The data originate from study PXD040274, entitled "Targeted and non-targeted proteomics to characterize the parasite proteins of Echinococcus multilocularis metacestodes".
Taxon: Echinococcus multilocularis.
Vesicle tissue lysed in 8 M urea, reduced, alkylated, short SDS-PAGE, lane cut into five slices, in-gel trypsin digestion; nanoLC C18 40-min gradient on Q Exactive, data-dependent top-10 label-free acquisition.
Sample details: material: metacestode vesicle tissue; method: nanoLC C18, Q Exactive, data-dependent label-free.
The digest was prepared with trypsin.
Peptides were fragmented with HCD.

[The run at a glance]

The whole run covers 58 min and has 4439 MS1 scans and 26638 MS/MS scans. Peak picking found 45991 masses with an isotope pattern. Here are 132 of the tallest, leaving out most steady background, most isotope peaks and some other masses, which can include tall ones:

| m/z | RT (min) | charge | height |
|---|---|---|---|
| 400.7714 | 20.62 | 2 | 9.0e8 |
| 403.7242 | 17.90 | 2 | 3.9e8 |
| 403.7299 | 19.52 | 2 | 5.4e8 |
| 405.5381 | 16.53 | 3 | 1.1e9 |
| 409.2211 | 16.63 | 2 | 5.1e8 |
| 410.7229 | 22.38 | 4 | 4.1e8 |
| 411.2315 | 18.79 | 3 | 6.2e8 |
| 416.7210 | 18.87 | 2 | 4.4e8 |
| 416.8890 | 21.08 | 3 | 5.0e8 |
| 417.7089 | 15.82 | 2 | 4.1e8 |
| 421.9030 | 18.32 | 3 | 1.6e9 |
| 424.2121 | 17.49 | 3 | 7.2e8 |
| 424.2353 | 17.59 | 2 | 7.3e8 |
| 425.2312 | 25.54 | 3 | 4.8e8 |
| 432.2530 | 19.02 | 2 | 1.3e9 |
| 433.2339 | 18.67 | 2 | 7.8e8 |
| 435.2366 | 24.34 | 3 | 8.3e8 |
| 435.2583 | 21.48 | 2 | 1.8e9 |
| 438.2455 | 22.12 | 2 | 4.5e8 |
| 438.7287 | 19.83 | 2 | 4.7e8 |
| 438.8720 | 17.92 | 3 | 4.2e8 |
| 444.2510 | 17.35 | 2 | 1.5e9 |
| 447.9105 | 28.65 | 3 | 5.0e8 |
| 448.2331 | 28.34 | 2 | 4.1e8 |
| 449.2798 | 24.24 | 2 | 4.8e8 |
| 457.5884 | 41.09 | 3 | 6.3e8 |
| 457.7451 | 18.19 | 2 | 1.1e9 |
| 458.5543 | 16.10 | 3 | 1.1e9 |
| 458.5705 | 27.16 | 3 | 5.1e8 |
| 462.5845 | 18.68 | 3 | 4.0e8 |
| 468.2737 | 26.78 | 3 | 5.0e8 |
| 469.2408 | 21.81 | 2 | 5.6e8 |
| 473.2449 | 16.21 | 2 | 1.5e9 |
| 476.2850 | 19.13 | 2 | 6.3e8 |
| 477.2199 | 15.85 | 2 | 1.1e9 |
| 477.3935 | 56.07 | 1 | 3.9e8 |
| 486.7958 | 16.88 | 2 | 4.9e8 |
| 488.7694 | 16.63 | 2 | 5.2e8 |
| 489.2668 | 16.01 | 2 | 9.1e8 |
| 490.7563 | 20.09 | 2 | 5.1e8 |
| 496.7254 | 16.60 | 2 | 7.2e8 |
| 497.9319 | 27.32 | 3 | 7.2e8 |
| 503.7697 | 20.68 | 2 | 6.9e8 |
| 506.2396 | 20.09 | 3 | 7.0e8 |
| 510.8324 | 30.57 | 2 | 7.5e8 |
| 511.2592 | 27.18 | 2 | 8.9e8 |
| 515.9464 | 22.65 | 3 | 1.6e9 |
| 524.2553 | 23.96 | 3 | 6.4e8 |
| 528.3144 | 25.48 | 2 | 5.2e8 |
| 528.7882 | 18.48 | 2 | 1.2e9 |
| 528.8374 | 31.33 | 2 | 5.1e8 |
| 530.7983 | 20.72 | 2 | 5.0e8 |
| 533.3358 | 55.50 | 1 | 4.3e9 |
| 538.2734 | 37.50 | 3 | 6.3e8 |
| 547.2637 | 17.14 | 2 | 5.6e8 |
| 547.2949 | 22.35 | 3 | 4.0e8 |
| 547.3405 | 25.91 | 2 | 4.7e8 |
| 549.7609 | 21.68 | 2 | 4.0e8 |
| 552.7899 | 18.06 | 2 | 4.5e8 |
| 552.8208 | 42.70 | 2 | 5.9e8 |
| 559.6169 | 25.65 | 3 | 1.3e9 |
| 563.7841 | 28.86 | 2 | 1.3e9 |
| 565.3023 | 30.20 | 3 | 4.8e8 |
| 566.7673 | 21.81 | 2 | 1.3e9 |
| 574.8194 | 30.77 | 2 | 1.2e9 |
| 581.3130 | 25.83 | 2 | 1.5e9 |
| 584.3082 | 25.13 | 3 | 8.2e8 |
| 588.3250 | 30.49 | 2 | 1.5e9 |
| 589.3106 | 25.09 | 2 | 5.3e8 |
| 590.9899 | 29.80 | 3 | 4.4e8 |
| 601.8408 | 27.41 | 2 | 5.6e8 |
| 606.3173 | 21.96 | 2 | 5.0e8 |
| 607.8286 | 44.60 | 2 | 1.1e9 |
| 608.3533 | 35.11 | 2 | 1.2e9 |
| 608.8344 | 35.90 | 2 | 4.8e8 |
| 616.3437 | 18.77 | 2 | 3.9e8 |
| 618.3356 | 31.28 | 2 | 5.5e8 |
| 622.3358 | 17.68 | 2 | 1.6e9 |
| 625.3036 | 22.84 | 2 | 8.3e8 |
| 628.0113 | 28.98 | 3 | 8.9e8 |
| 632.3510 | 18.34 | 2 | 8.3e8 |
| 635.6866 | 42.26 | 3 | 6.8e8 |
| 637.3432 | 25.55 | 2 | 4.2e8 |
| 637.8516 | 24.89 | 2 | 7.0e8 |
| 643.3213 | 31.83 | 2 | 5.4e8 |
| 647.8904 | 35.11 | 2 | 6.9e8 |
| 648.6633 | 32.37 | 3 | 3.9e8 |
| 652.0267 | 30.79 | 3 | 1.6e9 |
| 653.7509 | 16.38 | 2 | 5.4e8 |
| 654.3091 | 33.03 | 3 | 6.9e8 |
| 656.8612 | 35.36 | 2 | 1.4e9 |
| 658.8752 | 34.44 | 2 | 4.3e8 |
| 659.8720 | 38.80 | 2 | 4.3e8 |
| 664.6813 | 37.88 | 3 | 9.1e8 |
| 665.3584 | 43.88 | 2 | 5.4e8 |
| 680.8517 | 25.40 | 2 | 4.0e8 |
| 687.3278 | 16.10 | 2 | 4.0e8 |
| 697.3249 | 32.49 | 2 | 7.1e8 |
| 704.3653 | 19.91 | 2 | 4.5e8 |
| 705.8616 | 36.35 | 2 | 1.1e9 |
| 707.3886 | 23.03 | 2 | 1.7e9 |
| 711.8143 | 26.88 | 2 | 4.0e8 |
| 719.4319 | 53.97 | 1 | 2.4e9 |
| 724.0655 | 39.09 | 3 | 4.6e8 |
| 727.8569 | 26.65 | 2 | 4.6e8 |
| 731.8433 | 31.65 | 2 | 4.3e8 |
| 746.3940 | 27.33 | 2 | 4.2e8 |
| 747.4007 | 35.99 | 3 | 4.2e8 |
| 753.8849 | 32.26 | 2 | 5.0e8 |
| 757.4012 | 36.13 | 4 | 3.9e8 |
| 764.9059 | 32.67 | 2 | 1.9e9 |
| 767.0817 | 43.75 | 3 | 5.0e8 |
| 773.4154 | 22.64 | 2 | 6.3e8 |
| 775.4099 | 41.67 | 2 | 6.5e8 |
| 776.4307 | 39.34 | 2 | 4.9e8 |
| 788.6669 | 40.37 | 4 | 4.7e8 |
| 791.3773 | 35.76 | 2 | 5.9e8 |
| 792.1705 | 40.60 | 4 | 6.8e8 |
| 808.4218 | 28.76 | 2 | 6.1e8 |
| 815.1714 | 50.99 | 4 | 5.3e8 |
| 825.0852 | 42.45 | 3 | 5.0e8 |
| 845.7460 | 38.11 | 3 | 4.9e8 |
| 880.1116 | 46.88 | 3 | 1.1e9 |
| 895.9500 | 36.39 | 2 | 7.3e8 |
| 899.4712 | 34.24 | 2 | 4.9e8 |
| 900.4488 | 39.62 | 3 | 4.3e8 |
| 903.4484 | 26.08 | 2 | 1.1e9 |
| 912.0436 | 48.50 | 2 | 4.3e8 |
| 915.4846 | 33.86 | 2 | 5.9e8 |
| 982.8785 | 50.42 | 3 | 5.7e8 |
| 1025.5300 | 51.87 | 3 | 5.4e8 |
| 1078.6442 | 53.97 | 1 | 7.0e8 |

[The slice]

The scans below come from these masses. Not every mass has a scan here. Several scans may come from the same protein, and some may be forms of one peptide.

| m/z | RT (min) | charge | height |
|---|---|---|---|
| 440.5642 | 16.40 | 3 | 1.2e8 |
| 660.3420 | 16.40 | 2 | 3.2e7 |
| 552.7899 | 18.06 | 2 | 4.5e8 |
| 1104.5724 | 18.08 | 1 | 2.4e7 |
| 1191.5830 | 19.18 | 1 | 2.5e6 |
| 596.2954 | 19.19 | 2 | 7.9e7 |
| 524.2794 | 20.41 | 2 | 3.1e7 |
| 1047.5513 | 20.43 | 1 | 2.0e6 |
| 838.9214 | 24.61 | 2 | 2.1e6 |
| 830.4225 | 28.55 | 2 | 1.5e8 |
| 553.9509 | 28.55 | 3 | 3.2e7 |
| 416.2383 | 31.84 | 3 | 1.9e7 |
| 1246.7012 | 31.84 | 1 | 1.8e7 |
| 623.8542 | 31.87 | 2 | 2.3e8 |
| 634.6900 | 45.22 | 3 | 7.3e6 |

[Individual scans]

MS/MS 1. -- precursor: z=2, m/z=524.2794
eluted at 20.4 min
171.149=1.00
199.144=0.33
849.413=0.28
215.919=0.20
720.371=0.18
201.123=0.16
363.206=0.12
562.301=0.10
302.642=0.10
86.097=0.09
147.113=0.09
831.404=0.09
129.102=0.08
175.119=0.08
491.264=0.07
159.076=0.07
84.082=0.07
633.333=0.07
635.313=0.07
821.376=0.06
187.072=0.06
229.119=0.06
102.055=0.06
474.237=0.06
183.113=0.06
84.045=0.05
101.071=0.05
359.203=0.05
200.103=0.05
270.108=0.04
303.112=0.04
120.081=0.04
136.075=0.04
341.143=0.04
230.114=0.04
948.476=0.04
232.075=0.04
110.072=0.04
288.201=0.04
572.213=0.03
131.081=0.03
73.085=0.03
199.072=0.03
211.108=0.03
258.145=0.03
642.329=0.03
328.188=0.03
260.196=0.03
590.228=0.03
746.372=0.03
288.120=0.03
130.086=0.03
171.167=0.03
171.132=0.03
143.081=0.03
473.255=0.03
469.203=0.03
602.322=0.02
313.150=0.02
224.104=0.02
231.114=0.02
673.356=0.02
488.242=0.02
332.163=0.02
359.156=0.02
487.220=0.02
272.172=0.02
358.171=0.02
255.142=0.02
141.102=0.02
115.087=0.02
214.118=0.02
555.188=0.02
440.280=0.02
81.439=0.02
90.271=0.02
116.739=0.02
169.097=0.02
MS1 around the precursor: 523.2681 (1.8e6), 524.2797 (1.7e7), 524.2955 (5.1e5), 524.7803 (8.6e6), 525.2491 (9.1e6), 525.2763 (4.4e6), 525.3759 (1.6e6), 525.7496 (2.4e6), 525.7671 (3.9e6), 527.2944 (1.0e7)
Possible sequences:
1. VVESAAQCLK 99%
From: 2 amino 3 ketobutyrate coenzyme A ligase (EmuJ_000107200, A0A087VY86)
Annotated peaks:
* 171.149 = a2
* 199.144 = b2
* 849.413 = y8
* 720.371 = y7
* 201.123 = internal VE-CO
* 363.206 = y3
* 562.301 = y5
* 86.097 = immonium L/I
* 147.113 = y1
* 831.404 = y8-H2O
* 129.102 = y1-H2O
* 491.264 = y4
* 159.076 = internal SA
* 84.082 = immonium K-NH3
* 633.333 = y6
* 229.119 = internal VE
* 102.055 = immonium E
* 474.237 = y4-NH3
* 84.045 = immonium E-H2O
* 101.071 = immonium Q
* 200.103 = internal AQ
* 270.108 = internal ESA-H2O
* 303.112 = internal AQC
* 230.114 = internal SAA
* 948.476 = y9
* 232.075 = internal QC
* 131.081 = internal SA-CO
* 211.108 = internal VE-H2O
* 328.188 = b3
* 260.196 = y2
* 288.120 = internal ESA
* 130.086 = y1-NH3
* 143.081 = internal AA
* 473.255 = y4-H2O
* 359.156 = internal ESAA
* 358.171 = internal SAAQ
* 115.087 = internal AA-CO

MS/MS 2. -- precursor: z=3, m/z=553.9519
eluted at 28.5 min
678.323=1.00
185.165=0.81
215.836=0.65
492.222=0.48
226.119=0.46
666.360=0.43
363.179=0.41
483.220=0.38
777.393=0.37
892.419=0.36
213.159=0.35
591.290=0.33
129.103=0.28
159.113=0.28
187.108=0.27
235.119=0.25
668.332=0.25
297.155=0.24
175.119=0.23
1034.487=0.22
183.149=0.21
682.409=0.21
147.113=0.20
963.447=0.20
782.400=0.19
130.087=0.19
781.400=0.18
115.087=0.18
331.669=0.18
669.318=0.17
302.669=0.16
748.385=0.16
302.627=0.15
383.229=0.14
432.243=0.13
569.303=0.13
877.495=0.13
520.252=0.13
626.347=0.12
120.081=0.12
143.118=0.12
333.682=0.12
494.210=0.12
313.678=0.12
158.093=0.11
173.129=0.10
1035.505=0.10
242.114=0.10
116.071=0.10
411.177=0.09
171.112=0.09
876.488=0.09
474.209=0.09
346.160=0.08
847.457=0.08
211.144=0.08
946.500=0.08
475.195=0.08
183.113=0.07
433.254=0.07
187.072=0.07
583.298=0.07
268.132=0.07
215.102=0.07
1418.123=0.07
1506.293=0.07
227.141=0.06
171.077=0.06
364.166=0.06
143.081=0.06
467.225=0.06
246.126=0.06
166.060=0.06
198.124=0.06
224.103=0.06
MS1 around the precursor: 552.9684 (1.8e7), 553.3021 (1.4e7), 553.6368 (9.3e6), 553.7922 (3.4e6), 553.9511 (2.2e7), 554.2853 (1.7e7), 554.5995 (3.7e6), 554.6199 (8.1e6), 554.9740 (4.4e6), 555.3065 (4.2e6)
Possible sequences:
1. VITSPQAADVSVEGMR 99%
From: 2 amino 3 ketobutyrate coenzyme A ligase (EmuJ_000107200, A0A087VY86)
Annotated peaks:
* 678.323 = y6
* 185.165 = a2
* 492.222 = y4
* 363.179 = y3
* 483.220 = internal PQAAD
* 777.393 = y7
* 892.419 = y8
* 213.159 = b2
* 591.290 = y5
* 297.155 = internal PQA
* 175.119 = y1
* 1034.487 = y10
* 963.447 = y9
* 383.229 = b4-H2O
* 626.347 = b6
* 158.093 = y1-NH3
* 474.209 = y4-H2O
* 346.160 = y3-NH3
* 475.195 = y4-NH3
Probably mixed in: C[Carbamidomethyl]LHSIGLPLPHEGVK/3 at m/z 552.97, with y1 147.113, b3 411.177, y4 432.243, y5 569.303, b7 781.400, y8 876.488

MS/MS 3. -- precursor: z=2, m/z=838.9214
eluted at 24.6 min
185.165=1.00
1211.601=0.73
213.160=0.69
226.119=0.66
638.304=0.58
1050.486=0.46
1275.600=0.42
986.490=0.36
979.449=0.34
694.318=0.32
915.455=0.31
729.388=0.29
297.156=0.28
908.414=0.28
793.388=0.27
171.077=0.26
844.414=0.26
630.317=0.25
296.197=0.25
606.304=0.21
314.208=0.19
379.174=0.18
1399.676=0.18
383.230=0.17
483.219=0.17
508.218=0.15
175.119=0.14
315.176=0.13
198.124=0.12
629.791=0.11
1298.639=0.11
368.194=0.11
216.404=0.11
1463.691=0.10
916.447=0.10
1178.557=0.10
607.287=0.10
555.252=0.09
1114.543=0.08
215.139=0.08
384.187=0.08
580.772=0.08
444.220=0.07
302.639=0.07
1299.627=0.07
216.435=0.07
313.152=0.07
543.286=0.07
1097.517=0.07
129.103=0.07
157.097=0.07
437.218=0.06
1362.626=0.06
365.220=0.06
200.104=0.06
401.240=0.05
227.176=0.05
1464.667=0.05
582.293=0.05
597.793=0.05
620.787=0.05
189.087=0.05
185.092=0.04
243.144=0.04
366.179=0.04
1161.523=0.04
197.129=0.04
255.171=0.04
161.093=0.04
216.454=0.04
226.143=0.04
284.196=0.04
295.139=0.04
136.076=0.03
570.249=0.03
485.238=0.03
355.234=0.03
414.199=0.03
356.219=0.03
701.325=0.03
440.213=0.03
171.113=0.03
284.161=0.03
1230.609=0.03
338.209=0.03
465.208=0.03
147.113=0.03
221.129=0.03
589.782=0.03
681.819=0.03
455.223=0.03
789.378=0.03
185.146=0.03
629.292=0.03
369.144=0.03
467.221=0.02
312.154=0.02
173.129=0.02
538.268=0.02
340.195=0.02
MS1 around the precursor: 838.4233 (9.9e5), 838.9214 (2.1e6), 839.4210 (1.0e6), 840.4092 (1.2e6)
Possible sequences:
1. VITSPQAADVSVEGM[Oxidation]R picked at isotope +1 99%
From: 2 amino 3 ketobutyrate coenzyme A ligase (EmuJ_000107200, A0A087VY86)
Annotated peaks:
* 185.165 = a2
* 1211.601 = y12-CH4SO
* 213.160 = b2
* 226.119 = internal PQ
* 638.304 = y12++
* 1050.486 = y10
* 1275.600 = y12
* 986.490 = y10-CH4SO
* 979.449 = y9
* 694.318 = y6
* 915.455 = y9-CH4SO
* 729.388 = y7-CH4SO
* 297.156 = internal PQA
* 908.414 = y8
* 793.388 = y7
* 171.077 = internal TS-H2O
* 844.414 = y8-CH4SO
* 630.317 = y6-CH4SO
* 296.197 = b3-H2O
* 606.304 = y12-CH4SO++
* 314.208 = b3
* 379.174 = y3
* 1399.676 = y14-CH4SO
* 383.230 = b4-H2O
* 483.219 = internal PQAAD
* 508.218 = y4
* 175.119 = y1
* 315.176 = y3-CH4SO
* 198.124 = internal PQ-CO
* 629.791 = y12-NH3++
* 1298.639 = y13-CH4SO
* 368.194 = internal PQAA
* 1463.691 = y14
* 1178.557 = y11
* 607.287 = y5
* 1114.543 = y11-CH4SO
* 215.139 = internal IT
* 384.187 = internal SPQA
* 580.772 = y11-H2O++
* 444.220 = y4-CH4SO
* 313.152 = internal SPQ
* 543.286 = y5-CH4SO
* 157.097 = internal SP-CO
* 1362.626 = y13
* 200.104 = internal QA
* 401.240 = b4
* 189.087 = internal TS
* 185.092 = internal SP
* 1161.523 = y11-NH3
* 197.129 = internal IT-H2O
* 161.093 = internal TS-CO
* 295.139 = internal SPQ-H2O
* 414.199 = internal TSPQ
* 589.782 = y11++
* 681.819 = y13++
* 629.292 = y12-H2O++

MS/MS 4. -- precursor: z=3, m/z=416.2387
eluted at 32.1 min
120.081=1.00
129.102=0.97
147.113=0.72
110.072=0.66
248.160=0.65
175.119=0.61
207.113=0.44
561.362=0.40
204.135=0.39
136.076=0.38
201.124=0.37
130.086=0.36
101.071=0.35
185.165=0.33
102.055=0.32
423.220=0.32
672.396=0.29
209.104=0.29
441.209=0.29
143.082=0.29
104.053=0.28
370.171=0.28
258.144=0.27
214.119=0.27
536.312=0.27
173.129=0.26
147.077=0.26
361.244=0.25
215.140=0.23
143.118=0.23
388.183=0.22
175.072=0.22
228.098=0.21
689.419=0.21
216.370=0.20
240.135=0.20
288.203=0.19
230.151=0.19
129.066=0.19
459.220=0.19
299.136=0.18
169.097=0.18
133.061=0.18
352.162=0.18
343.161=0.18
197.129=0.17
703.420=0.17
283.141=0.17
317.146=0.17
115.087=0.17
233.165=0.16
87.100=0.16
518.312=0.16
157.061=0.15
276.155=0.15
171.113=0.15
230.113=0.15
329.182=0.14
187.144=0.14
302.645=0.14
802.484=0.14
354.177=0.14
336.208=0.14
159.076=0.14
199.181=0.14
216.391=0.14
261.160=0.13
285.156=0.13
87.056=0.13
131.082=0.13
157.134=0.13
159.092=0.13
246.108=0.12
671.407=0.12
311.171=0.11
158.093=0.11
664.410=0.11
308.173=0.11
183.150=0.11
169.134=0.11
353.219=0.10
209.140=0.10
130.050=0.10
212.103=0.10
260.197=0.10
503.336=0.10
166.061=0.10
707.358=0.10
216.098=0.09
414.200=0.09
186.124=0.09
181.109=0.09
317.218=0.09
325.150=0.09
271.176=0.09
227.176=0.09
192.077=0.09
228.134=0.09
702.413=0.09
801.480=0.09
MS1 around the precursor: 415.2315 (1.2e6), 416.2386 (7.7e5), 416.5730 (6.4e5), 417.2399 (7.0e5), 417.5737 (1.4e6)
Possible sequences:
1. SSAAAAVQSLITK 99%
From: 2 amino 3 ketobutyrate coenzyme A ligase (EmuJ_000107200, A0A087VY86)
Annotated peaks:
* 129.102 = y1-H2O
* 147.113 = y1
* 248.160 = y2
* 561.362 = y5
* 130.086 = y1-NH3
* 101.071 = immonium Q
* 672.396 = y6-NH3
* 441.209 = b6-H2O
* 370.171 = b5-H2O
* 214.119 = internal AAA
* 147.077 = a2
* 361.244 = y3
* 388.183 = b5
* 175.072 = b2
* 228.098 = b3-H2O
* 689.419 = y6
* 230.151 = y2-H2O
* 459.220 = b6
* 299.136 = b4-H2O
* 317.146 = b4
* 157.061 = b2-H2O
* 230.113 = internal SAA
* 329.182 = internal QSL
* 336.208 = y6-H2O++
* 285.156 = internal AAAA
* 246.108 = b3
* 671.407 = y6-H2O
* 311.171 = internal QSL-H2O
* 212.103 = internal SAA-H2O

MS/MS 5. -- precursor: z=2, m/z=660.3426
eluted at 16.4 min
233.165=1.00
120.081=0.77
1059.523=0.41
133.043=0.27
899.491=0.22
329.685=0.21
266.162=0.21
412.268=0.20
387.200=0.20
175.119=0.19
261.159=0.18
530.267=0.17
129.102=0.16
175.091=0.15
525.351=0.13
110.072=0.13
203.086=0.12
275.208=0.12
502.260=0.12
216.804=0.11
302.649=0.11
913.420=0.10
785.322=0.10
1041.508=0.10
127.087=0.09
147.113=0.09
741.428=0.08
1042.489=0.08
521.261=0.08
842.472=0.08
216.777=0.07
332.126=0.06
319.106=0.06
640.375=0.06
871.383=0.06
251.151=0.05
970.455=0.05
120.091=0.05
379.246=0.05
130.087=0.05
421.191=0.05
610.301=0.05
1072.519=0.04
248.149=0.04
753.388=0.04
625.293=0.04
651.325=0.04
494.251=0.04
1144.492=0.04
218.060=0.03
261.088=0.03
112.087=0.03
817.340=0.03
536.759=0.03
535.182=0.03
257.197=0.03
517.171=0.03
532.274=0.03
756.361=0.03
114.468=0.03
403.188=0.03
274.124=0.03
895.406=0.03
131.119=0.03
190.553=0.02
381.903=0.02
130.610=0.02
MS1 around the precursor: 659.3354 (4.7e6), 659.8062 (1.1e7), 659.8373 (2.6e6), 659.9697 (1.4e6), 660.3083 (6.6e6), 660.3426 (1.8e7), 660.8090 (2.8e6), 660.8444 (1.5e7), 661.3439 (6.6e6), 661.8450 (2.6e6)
Possible sequences:
1. FIC[Carbamidomethyl]GTTDIHKK 99%
From: 2 amino 3 ketobutyrate coenzyme A ligase (EmuJ_000107200, A0A087VY86)
Annotated peaks:
* 233.165 = a2
* 120.081 = immonium F
* 1059.523 = y9
* 133.043 = immonium C(cam)
* 899.491 = y8
* 266.162 = internal HK
* 412.268 = y3
* 261.159 = b2
* 530.267 = y9++
* 129.102 = y1-H2O
* 525.351 = y4
* 110.072 = immonium H
* 275.208 = y2
* 1041.508 = y9-H2O
* 147.113 = y1
* 741.428 = y6
* 1042.489 = y9-NH3
* 521.261 = y9-H2O++
* 842.472 = y7
* 319.106 = internal C[Carbamidomethyl]GT
* 640.375 = y5
* 251.151 = internal IH
* 379.246 = internal IHK
* 130.087 = y1-NH3
* 421.191 = b3
* 218.060 = internal C[Carbamidomethyl]G
* 257.197 = y2-H2O
* 274.124 = internal IC[Carbamidomethyl]

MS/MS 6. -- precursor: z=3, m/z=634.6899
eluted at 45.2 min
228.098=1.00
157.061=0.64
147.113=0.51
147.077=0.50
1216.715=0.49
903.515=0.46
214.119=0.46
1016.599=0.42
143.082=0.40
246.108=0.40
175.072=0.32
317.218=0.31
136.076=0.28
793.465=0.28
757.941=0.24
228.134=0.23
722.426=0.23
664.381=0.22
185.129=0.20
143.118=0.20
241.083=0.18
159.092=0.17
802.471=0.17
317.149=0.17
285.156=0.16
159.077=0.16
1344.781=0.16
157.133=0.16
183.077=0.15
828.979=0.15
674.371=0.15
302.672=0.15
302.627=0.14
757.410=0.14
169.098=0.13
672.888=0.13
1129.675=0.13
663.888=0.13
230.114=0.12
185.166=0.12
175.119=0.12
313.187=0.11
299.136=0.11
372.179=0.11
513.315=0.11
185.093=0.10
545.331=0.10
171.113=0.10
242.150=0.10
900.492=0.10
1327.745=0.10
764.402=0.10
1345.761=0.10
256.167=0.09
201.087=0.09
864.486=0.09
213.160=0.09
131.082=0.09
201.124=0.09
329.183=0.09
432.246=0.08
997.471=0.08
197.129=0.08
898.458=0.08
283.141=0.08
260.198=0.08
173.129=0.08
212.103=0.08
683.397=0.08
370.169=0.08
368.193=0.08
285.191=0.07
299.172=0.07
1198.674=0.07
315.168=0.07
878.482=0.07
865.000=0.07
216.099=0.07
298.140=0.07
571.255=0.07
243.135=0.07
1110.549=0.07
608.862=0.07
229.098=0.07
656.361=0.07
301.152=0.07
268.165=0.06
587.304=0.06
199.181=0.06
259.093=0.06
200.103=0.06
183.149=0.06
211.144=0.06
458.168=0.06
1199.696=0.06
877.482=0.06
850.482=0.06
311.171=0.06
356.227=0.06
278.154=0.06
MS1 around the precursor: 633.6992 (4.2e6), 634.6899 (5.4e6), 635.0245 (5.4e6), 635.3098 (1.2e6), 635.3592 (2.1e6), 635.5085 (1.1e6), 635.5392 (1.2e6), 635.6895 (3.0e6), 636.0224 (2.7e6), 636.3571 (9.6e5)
Relative to scan 4, the neutral mass is about 655.35 Da heavier. Shared peaks include that scan's b2, b3, b4 and y1. Moved by the same mass: scan 4's y2 to 903.515 (y8 here), y3 to 1016.599 (y9 here), y5 to 1216.715 (y11 here), y6 to 1344.781 (y12 here).
Possible sequences:
1. SSAAAAVQSLITKELDGIK 99%
From: 2 amino 3 ketobutyrate coenzyme A ligase (EmuJ_000107200, A0A087VY86)
Annotated peaks:
* 228.098 = b3-H2O
* 157.061 = b2-H2O
* 147.113 = y1
* 147.077 = a2
* 1216.715 = y11
* 903.515 = y8
* 214.119 = internal AAA
* 1016.599 = y9
* 143.082 = internal AA
* 246.108 = b3
* 175.072 = b2
* 317.218 = y3
* 793.465 = y15++
* 757.941 = y14++
* 228.134 = internal VQ
* 722.426 = y13++
* 664.381 = y12-NH3++
* 143.118 = internal AV-CO
* 802.471 = y7
* 317.149 = b4
* 285.156 = internal AAAA
* 159.077 = internal SA
* 1344.781 = y12
* 828.979 = y16++
* 674.371 = y6
* 672.888 = y12++
* 1129.675 = y10
* 663.888 = y12-H2O++
* 230.114 = internal SAA
* 313.187 = internal AAAV
* 299.136 = b4-H2O
* 545.331 = y5
* 171.113 = internal AV
* 242.150 = internal AAV
* 1327.745 = y12-NH3
* 864.486 = y17++
* 131.082 = internal SA-CO
* 201.124 = internal SL
* 329.183 = internal QSL
* 432.246 = y4
* 260.198 = y2
* 173.129 = internal SL-CO
* 212.103 = internal SAA-H2O
* 370.169 = b5-H2O
* 299.172 = internal AVQ
* 315.168 = internal VQS
* 878.482 = b18++
* 216.099 = internal QS
* 243.135 = internal EL
* 608.862 = y11++
* 656.361 = y6-H2O
* 301.152 = internal SAAA
* 1199.696 = y11-NH3
* 311.171 = internal QSL-H2O

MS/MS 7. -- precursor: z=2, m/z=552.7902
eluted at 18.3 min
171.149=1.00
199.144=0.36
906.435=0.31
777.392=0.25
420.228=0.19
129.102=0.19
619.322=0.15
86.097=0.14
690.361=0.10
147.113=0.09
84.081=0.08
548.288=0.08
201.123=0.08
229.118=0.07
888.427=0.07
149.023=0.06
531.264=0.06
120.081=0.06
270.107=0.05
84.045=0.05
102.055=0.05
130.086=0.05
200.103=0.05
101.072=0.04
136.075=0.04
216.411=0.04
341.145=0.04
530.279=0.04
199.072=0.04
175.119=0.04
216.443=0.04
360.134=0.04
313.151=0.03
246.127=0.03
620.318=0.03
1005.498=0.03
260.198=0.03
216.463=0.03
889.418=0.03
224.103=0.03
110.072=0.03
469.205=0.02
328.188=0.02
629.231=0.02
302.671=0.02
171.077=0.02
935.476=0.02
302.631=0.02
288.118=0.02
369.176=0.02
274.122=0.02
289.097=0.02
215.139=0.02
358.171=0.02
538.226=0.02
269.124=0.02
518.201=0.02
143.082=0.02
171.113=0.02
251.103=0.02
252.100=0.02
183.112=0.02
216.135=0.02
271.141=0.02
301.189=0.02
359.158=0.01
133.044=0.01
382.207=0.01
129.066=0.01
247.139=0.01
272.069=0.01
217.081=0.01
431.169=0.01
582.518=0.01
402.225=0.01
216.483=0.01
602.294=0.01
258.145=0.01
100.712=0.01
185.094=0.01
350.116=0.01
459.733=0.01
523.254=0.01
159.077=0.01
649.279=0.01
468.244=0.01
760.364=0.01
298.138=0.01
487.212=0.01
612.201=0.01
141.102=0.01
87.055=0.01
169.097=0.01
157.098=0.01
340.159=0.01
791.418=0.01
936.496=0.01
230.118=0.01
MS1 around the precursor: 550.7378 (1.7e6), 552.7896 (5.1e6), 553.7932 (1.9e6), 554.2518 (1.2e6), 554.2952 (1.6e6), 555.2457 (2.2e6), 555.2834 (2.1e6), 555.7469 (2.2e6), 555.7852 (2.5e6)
Relative to scan 1, this peptide measures about 57.02 Da heavier. Recurring here: that scan's b2, b3, y1 and y2. Moved by the same mass: that scan's y3 to 420.228, y4 to 548.288, y5 to 619.322, y6 to 690.361, y7 to 777.392.
Possible sequences:
1. VVESAAQC[Carbamidomethyl]LK 99%
From: 2 amino 3 ketobutyrate coenzyme A ligase (EmuJ_000107200, A0A087VY86)
Annotated peaks:
* 171.149 = a2
* 199.144 = b2
* 906.435 = y8
* 777.392 = y7
* 420.228 = y3
* 129.102 = y1-H2O
* 619.322 = y5
* 86.097 = immonium L/I
* 690.361 = y6
* 147.113 = y1
* 84.081 = immonium K-NH3
* 548.288 = y4
* 201.123 = internal VE-CO
* 229.118 = internal VE
* 888.427 = y8-H2O
* 531.264 = y4-NH3
* 270.107 = internal ESA-H2O
* 84.045 = immonium E-H2O
* 102.055 = immonium E
* 130.086 = y1-NH3
* 200.103 = internal AQ
* 101.072 = immonium Q
* 530.279 = y4-H2O
* 199.072 = internal ES-H2O
* 360.134 = internal AQC[Carbamidomethyl]
* 246.127 = internal C[Carbamidomethyl]L-CO
* 1005.498 = y9
* 260.198 = y2
* 328.188 = b3
* 288.118 = internal ESA
* 274.122 = internal C[Carbamidomethyl]L
* 289.097 = internal QC[Carbamidomethyl]
* 358.171 = internal SAAQ
* 143.082 = internal AA
* 271.141 = internal AAQ
* 359.158 = internal ESAA
* 133.044 = immonium C(cam)
* 217.081 = internal ES
* 431.169 = internal AAQC[Carbamidomethyl]
* 602.294 = y5-NH3
* 159.077 = internal SA
* 468.244 = b5-H2O
* 760.364 = y7-NH3

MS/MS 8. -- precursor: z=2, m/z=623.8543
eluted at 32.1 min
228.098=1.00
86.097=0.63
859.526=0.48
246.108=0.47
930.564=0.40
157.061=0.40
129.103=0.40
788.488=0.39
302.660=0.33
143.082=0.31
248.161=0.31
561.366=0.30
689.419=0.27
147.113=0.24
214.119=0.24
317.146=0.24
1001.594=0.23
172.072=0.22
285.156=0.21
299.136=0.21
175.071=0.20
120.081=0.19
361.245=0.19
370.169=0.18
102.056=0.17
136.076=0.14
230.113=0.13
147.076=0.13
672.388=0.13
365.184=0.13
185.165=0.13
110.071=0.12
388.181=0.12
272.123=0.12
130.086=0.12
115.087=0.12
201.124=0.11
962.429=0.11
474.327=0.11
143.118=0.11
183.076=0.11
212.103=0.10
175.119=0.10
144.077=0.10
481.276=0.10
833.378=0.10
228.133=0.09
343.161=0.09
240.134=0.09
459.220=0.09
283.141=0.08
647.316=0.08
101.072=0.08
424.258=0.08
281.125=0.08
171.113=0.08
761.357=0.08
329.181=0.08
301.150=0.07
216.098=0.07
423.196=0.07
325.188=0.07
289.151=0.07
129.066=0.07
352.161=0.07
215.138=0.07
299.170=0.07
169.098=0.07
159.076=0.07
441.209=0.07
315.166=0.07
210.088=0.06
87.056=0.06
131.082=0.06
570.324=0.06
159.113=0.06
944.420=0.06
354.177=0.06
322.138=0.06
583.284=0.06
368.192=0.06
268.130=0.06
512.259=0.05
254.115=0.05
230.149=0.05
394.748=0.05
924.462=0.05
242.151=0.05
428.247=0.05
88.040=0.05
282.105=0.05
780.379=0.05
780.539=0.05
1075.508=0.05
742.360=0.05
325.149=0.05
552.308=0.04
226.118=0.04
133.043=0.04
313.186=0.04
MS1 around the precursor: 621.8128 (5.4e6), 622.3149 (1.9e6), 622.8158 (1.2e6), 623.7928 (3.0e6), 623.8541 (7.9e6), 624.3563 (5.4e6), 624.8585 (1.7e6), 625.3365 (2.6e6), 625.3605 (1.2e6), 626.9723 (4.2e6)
Same neutral mass as scan 4, in a different charge state and at about the same time. Recurring here: that scan's b4, b5, b6, y1, y2, y3, y5 and y6.
Possible sequences:
1. SSAAAAVQSLITK 99%
From: 2 amino 3 ketobutyrate coenzyme A ligase (EmuJ_000107200, A0A087VY86)
Annotated peaks:
* 228.098 = b3-H2O
* 86.097 = immonium L/I
* 859.526 = y8
* 246.108 = b3
* 930.564 = y9
* 157.061 = b2-H2O
* 129.103 = y1-H2O
* 788.488 = y7
* 143.082 = internal AA
* 248.161 = y2
* 561.366 = y5
* 689.419 = y6
* 147.113 = y1
* 214.119 = internal AAA
* 317.146 = b4
* 1001.594 = y10
* 285.156 = internal AAAA
* 299.136 = b4-H2O
* 175.071 = b2
* 361.245 = y3
* 370.169 = b5-H2O
* 230.113 = internal SAA
* 147.076 = a2
* 672.388 = y6-NH3
* 388.181 = b5
* 130.086 = y1-NH3
* 115.087 = internal AA-CO
* 201.124 = internal SL
* 474.327 = y4
* 143.118 = internal AV-CO
* 212.103 = internal SAA-H2O
* 228.133 = internal VQ
* 459.220 = b6
* 101.072 = immonium Q
* 171.113 = internal AV
* 329.181 = internal QSL
* 301.150 = internal SAAA
* 216.098 = internal QS
* 289.151 = a4
* 215.138 = internal IT
* 299.170 = internal AVQ
* 159.076 = internal SA
* 441.209 = b6-H2O
* 315.166 = internal VQS
* 131.082 = internal SA-CO
* 230.149 = y2-H2O
* 394.748 = y7++
* 242.151 = internal AAV
* 428.247 = internal VQSL
* 313.186 = internal AAAV

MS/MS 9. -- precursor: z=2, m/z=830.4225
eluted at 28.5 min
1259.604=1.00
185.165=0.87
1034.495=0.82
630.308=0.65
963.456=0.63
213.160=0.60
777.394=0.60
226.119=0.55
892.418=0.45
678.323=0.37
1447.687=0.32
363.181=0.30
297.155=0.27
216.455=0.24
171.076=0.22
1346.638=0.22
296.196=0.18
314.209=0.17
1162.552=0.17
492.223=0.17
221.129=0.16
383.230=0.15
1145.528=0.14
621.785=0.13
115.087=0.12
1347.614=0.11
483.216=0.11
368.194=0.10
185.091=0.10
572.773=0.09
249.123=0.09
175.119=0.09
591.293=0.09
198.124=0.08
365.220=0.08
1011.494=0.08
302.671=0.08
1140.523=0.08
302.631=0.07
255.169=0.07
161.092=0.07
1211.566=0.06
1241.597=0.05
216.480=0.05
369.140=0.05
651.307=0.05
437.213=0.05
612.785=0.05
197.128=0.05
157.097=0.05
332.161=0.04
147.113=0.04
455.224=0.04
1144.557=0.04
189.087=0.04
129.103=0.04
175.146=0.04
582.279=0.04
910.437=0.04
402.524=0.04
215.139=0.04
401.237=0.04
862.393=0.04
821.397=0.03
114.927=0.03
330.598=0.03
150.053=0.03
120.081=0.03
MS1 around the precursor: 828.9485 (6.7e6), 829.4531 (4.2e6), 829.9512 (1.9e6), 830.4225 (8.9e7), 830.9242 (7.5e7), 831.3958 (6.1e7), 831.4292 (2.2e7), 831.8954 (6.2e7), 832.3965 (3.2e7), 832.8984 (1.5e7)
The same neutral mass as scan 2, in a different charge state and at about the same time. Shared peaks include that scan's y3, y4, y5, y6, y7, y8, y9 and y10.
Possible sequences:
1. VITSPQAADVSVEGMR 99%
From: 2 amino 3 ketobutyrate coenzyme A ligase (EmuJ_000107200, A0A087VY86)
Annotated peaks:
* 1259.604 = y12
* 185.165 = a2
* 1034.495 = y10
* 630.308 = y12++
* 963.456 = y9
* 213.160 = b2
* 777.394 = y7
* 226.119 = internal PQ
* 892.418 = y8
* 678.323 = y6
* 1447.687 = y14
* 363.181 = y3
* 297.155 = internal PQA
* 171.076 = internal TS-H2O
* 1346.638 = y13
* 296.196 = b3-H2O
* 314.209 = b3
* 1162.552 = y11
* 492.223 = y4
* 383.230 = b4-H2O
* 1145.528 = y11-NH3
* 483.216 = internal PQAAD
* 368.194 = internal PQAA
* 185.091 = internal SP
* 572.773 = y11-H2O++
* 175.119 = y1
* 591.293 = y5
* 198.124 = internal PQ-CO
* 161.092 = internal TS-CO
* 1241.597 = y12-H2O
* 197.128 = internal IT-H2O
* 157.097 = internal SP-CO
* 189.087 = internal TS
* 215.139 = internal IT
* 401.237 = b4

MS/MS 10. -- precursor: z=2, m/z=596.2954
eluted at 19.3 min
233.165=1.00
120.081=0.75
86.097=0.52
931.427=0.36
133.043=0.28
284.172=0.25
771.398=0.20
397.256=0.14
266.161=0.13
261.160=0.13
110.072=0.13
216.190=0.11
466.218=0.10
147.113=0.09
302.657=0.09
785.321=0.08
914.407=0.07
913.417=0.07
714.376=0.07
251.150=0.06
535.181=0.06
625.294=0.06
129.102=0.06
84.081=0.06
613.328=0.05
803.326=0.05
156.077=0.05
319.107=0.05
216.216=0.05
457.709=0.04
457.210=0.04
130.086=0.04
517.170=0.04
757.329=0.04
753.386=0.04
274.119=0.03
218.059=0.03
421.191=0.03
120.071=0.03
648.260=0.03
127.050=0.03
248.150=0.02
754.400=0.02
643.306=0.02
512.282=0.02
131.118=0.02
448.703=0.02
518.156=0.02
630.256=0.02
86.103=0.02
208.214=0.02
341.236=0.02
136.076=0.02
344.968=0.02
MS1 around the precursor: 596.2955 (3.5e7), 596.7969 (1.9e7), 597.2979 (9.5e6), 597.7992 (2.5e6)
Compared with scan 5, this peptide measures about 128.09 Da lighter. The peaks in common include scan 5's b2, b3 and y1. Moved by the same mass: scan 5's y3 to 284.172 (y2 here), y4 to 397.256 (y3 here), y5 to 512.282 (y4 here), y6 to 613.328 (y5 here), y7 to 714.376 (y6 here).
Possible sequences:
1. FIC[Carbamidomethyl]GTTDIHK 99%
From: 2 amino 3 ketobutyrate coenzyme A ligase (EmuJ_000107200, A0A087VY86)
Annotated peaks:
* 233.165 = a2
* 120.081 = immonium F
* 86.097 = immonium L/I
* 931.427 = y8
* 133.043 = immonium C(cam)
* 284.172 = y2
* 771.398 = y7
* 397.256 = y3
* 266.161 = y2-H2O
* 261.160 = b2
* 110.072 = immonium H
* 466.218 = y8++
* 147.113 = y1
* 914.407 = y8-NH3
* 913.417 = y8-H2O
* 714.376 = y6
* 251.150 = internal IH
* 129.102 = y1-H2O
* 84.081 = immonium K-NH3
* 613.328 = y5
* 319.107 = internal C[Carbamidomethyl]GT
* 457.709 = y8-NH3++
* 457.210 = y8-H2O++
* 130.086 = y1-NH3
* 753.386 = y7-H2O
* 274.119 = internal IC[Carbamidomethyl]
* 218.059 = internal C[Carbamidomethyl]G
* 421.191 = b3
* 512.282 = y4

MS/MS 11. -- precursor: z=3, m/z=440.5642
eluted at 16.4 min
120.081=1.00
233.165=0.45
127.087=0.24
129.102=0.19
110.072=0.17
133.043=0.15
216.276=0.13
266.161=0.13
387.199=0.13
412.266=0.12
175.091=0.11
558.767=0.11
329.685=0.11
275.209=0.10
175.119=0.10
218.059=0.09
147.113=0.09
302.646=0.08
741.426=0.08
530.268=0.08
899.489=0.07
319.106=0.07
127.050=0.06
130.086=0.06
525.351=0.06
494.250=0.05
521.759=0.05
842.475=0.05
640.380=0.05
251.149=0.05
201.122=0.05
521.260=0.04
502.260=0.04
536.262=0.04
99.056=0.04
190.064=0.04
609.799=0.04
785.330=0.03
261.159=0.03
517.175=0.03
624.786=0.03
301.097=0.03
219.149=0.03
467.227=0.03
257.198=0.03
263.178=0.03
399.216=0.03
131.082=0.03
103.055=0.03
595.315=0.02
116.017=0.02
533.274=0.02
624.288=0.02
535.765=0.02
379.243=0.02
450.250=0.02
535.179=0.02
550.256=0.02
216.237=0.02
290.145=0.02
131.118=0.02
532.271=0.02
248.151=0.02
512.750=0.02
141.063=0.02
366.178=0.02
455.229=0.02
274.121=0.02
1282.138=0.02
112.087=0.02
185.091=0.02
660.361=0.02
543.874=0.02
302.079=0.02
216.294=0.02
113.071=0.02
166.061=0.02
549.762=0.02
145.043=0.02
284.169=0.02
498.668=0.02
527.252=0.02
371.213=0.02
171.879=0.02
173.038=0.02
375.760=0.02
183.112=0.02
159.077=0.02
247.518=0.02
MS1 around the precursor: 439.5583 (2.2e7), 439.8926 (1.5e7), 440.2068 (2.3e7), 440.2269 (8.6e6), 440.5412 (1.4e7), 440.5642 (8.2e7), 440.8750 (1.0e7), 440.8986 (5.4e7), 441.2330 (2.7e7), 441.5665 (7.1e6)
The same neutral mass as scan 5, at another charge and at about the same time. Shared peaks include that scan's y2, y3, y4, y5, y6, y7, y8 and y9++.
Possible sequences:
1. FIC[Carbamidomethyl]GTTDIHKK 99%
From: 2 amino 3 ketobutyrate coenzyme A ligase (EmuJ_000107200, A0A087VY86)
Annotated peaks:
* 120.081 = immonium F
* 233.165 = a2
* 129.102 = y1-H2O
* 110.072 = immonium H
* 133.043 = immonium C(cam)
* 266.161 = internal HK
* 412.266 = y3
* 275.209 = y2
* 218.059 = internal C[Carbamidomethyl]G
* 147.113 = y1
* 741.426 = y6
* 530.268 = y9++
* 899.489 = y8
* 319.106 = internal C[Carbamidomethyl]GT
* 130.086 = y1-NH3
* 525.351 = y4
* 521.759 = y9-NH3++
* 842.475 = y7
* 640.380 = y5
* 251.149 = internal IH
* 521.260 = y9-H2O++
* 190.064 = internal C[Carbamidomethyl]G-CO
* 261.159 = b2
* 301.097 = internal C[Carbamidomethyl]GT-H2O
* 467.227 = internal TDIH
* 257.198 = y2-H2O
* 263.178 = y4++
* 131.082 = internal GT-CO
* 379.243 = internal IHK
* 450.250 = y8++
* 366.178 = internal DIH
* 274.121 = internal IC[Carbamidomethyl]
* 371.213 = y6++
* 159.077 = internal GT

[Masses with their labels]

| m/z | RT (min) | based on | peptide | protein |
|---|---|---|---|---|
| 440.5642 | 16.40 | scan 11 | FIC[Carbamidomethyl]GTTDIHKK | 2 amino 3 ketobutyrate coenzyme A ligase (A0A087VY86) |
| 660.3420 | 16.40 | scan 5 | FIC[Carbamidomethyl]GTTDIHKK | 2 amino 3 ketobutyrate coenzyme A ligase (A0A087VY86) |
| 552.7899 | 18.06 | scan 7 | VVESAAQC[Carbamidomethyl]LK | 2 amino 3 ketobutyrate coenzyme A ligase (A0A087VY86) |
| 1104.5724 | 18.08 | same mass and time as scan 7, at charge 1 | VVESAAQC[Carbamidomethyl]LK | 2 amino 3 ketobutyrate coenzyme A ligase (A0A087VY86) |
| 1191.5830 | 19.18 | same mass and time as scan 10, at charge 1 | FIC[Carbamidomethyl]GTTDIHK | 2 amino 3 ketobutyrate coenzyme A ligase (A0A087VY86) |
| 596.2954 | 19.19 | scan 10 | FIC[Carbamidomethyl]GTTDIHK | 2 amino 3 ketobutyrate coenzyme A ligase (A0A087VY86) |
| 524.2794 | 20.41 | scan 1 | VVESAAQCLK | 2 amino 3 ketobutyrate coenzyme A ligase (A0A087VY86) |
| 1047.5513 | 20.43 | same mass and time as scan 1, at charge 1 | VVESAAQCLK | 2 amino 3 ketobutyrate coenzyme A ligase (A0A087VY86) |
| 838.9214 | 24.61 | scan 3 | VITSPQAADVSVEGM[Oxidation]R picked at isotope +1 | 2 amino 3 ketobutyrate coenzyme A ligase (A0A087VY86) |
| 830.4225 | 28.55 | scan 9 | VITSPQAADVSVEGMR | 2 amino 3 ketobutyrate coenzyme A ligase (A0A087VY86) |
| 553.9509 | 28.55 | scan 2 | VITSPQAADVSVEGMR | 2 amino 3 ketobutyrate coenzyme A ligase (A0A087VY86) |
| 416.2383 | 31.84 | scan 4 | SSAAAAVQSLITK | 2 amino 3 ketobutyrate coenzyme A ligase (A0A087VY86) |
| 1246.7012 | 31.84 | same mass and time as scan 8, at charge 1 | SSAAAAVQSLITK | 2 amino 3 ketobutyrate coenzyme A ligase (A0A087VY86) |
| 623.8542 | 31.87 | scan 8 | SSAAAAVQSLITK | 2 amino 3 ketobutyrate coenzyme A ligase (A0A087VY86) |
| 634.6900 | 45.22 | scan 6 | SSAAAAVQSLITKELDGIK | 2 amino 3 ketobutyrate coenzyme A ligase (A0A087VY86) |

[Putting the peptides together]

- Scans 1, 2, 3, 4, 5, 6, 7, 8, 9, 10 and 11: 6 peptides of 2 amino 3 ketobutyrate coenzyme A ligase (EmuJ_000107200, A0A087VY86). These scans cover residues 22-40, 50-65, 85-94 and 105-115 of its 421 residues.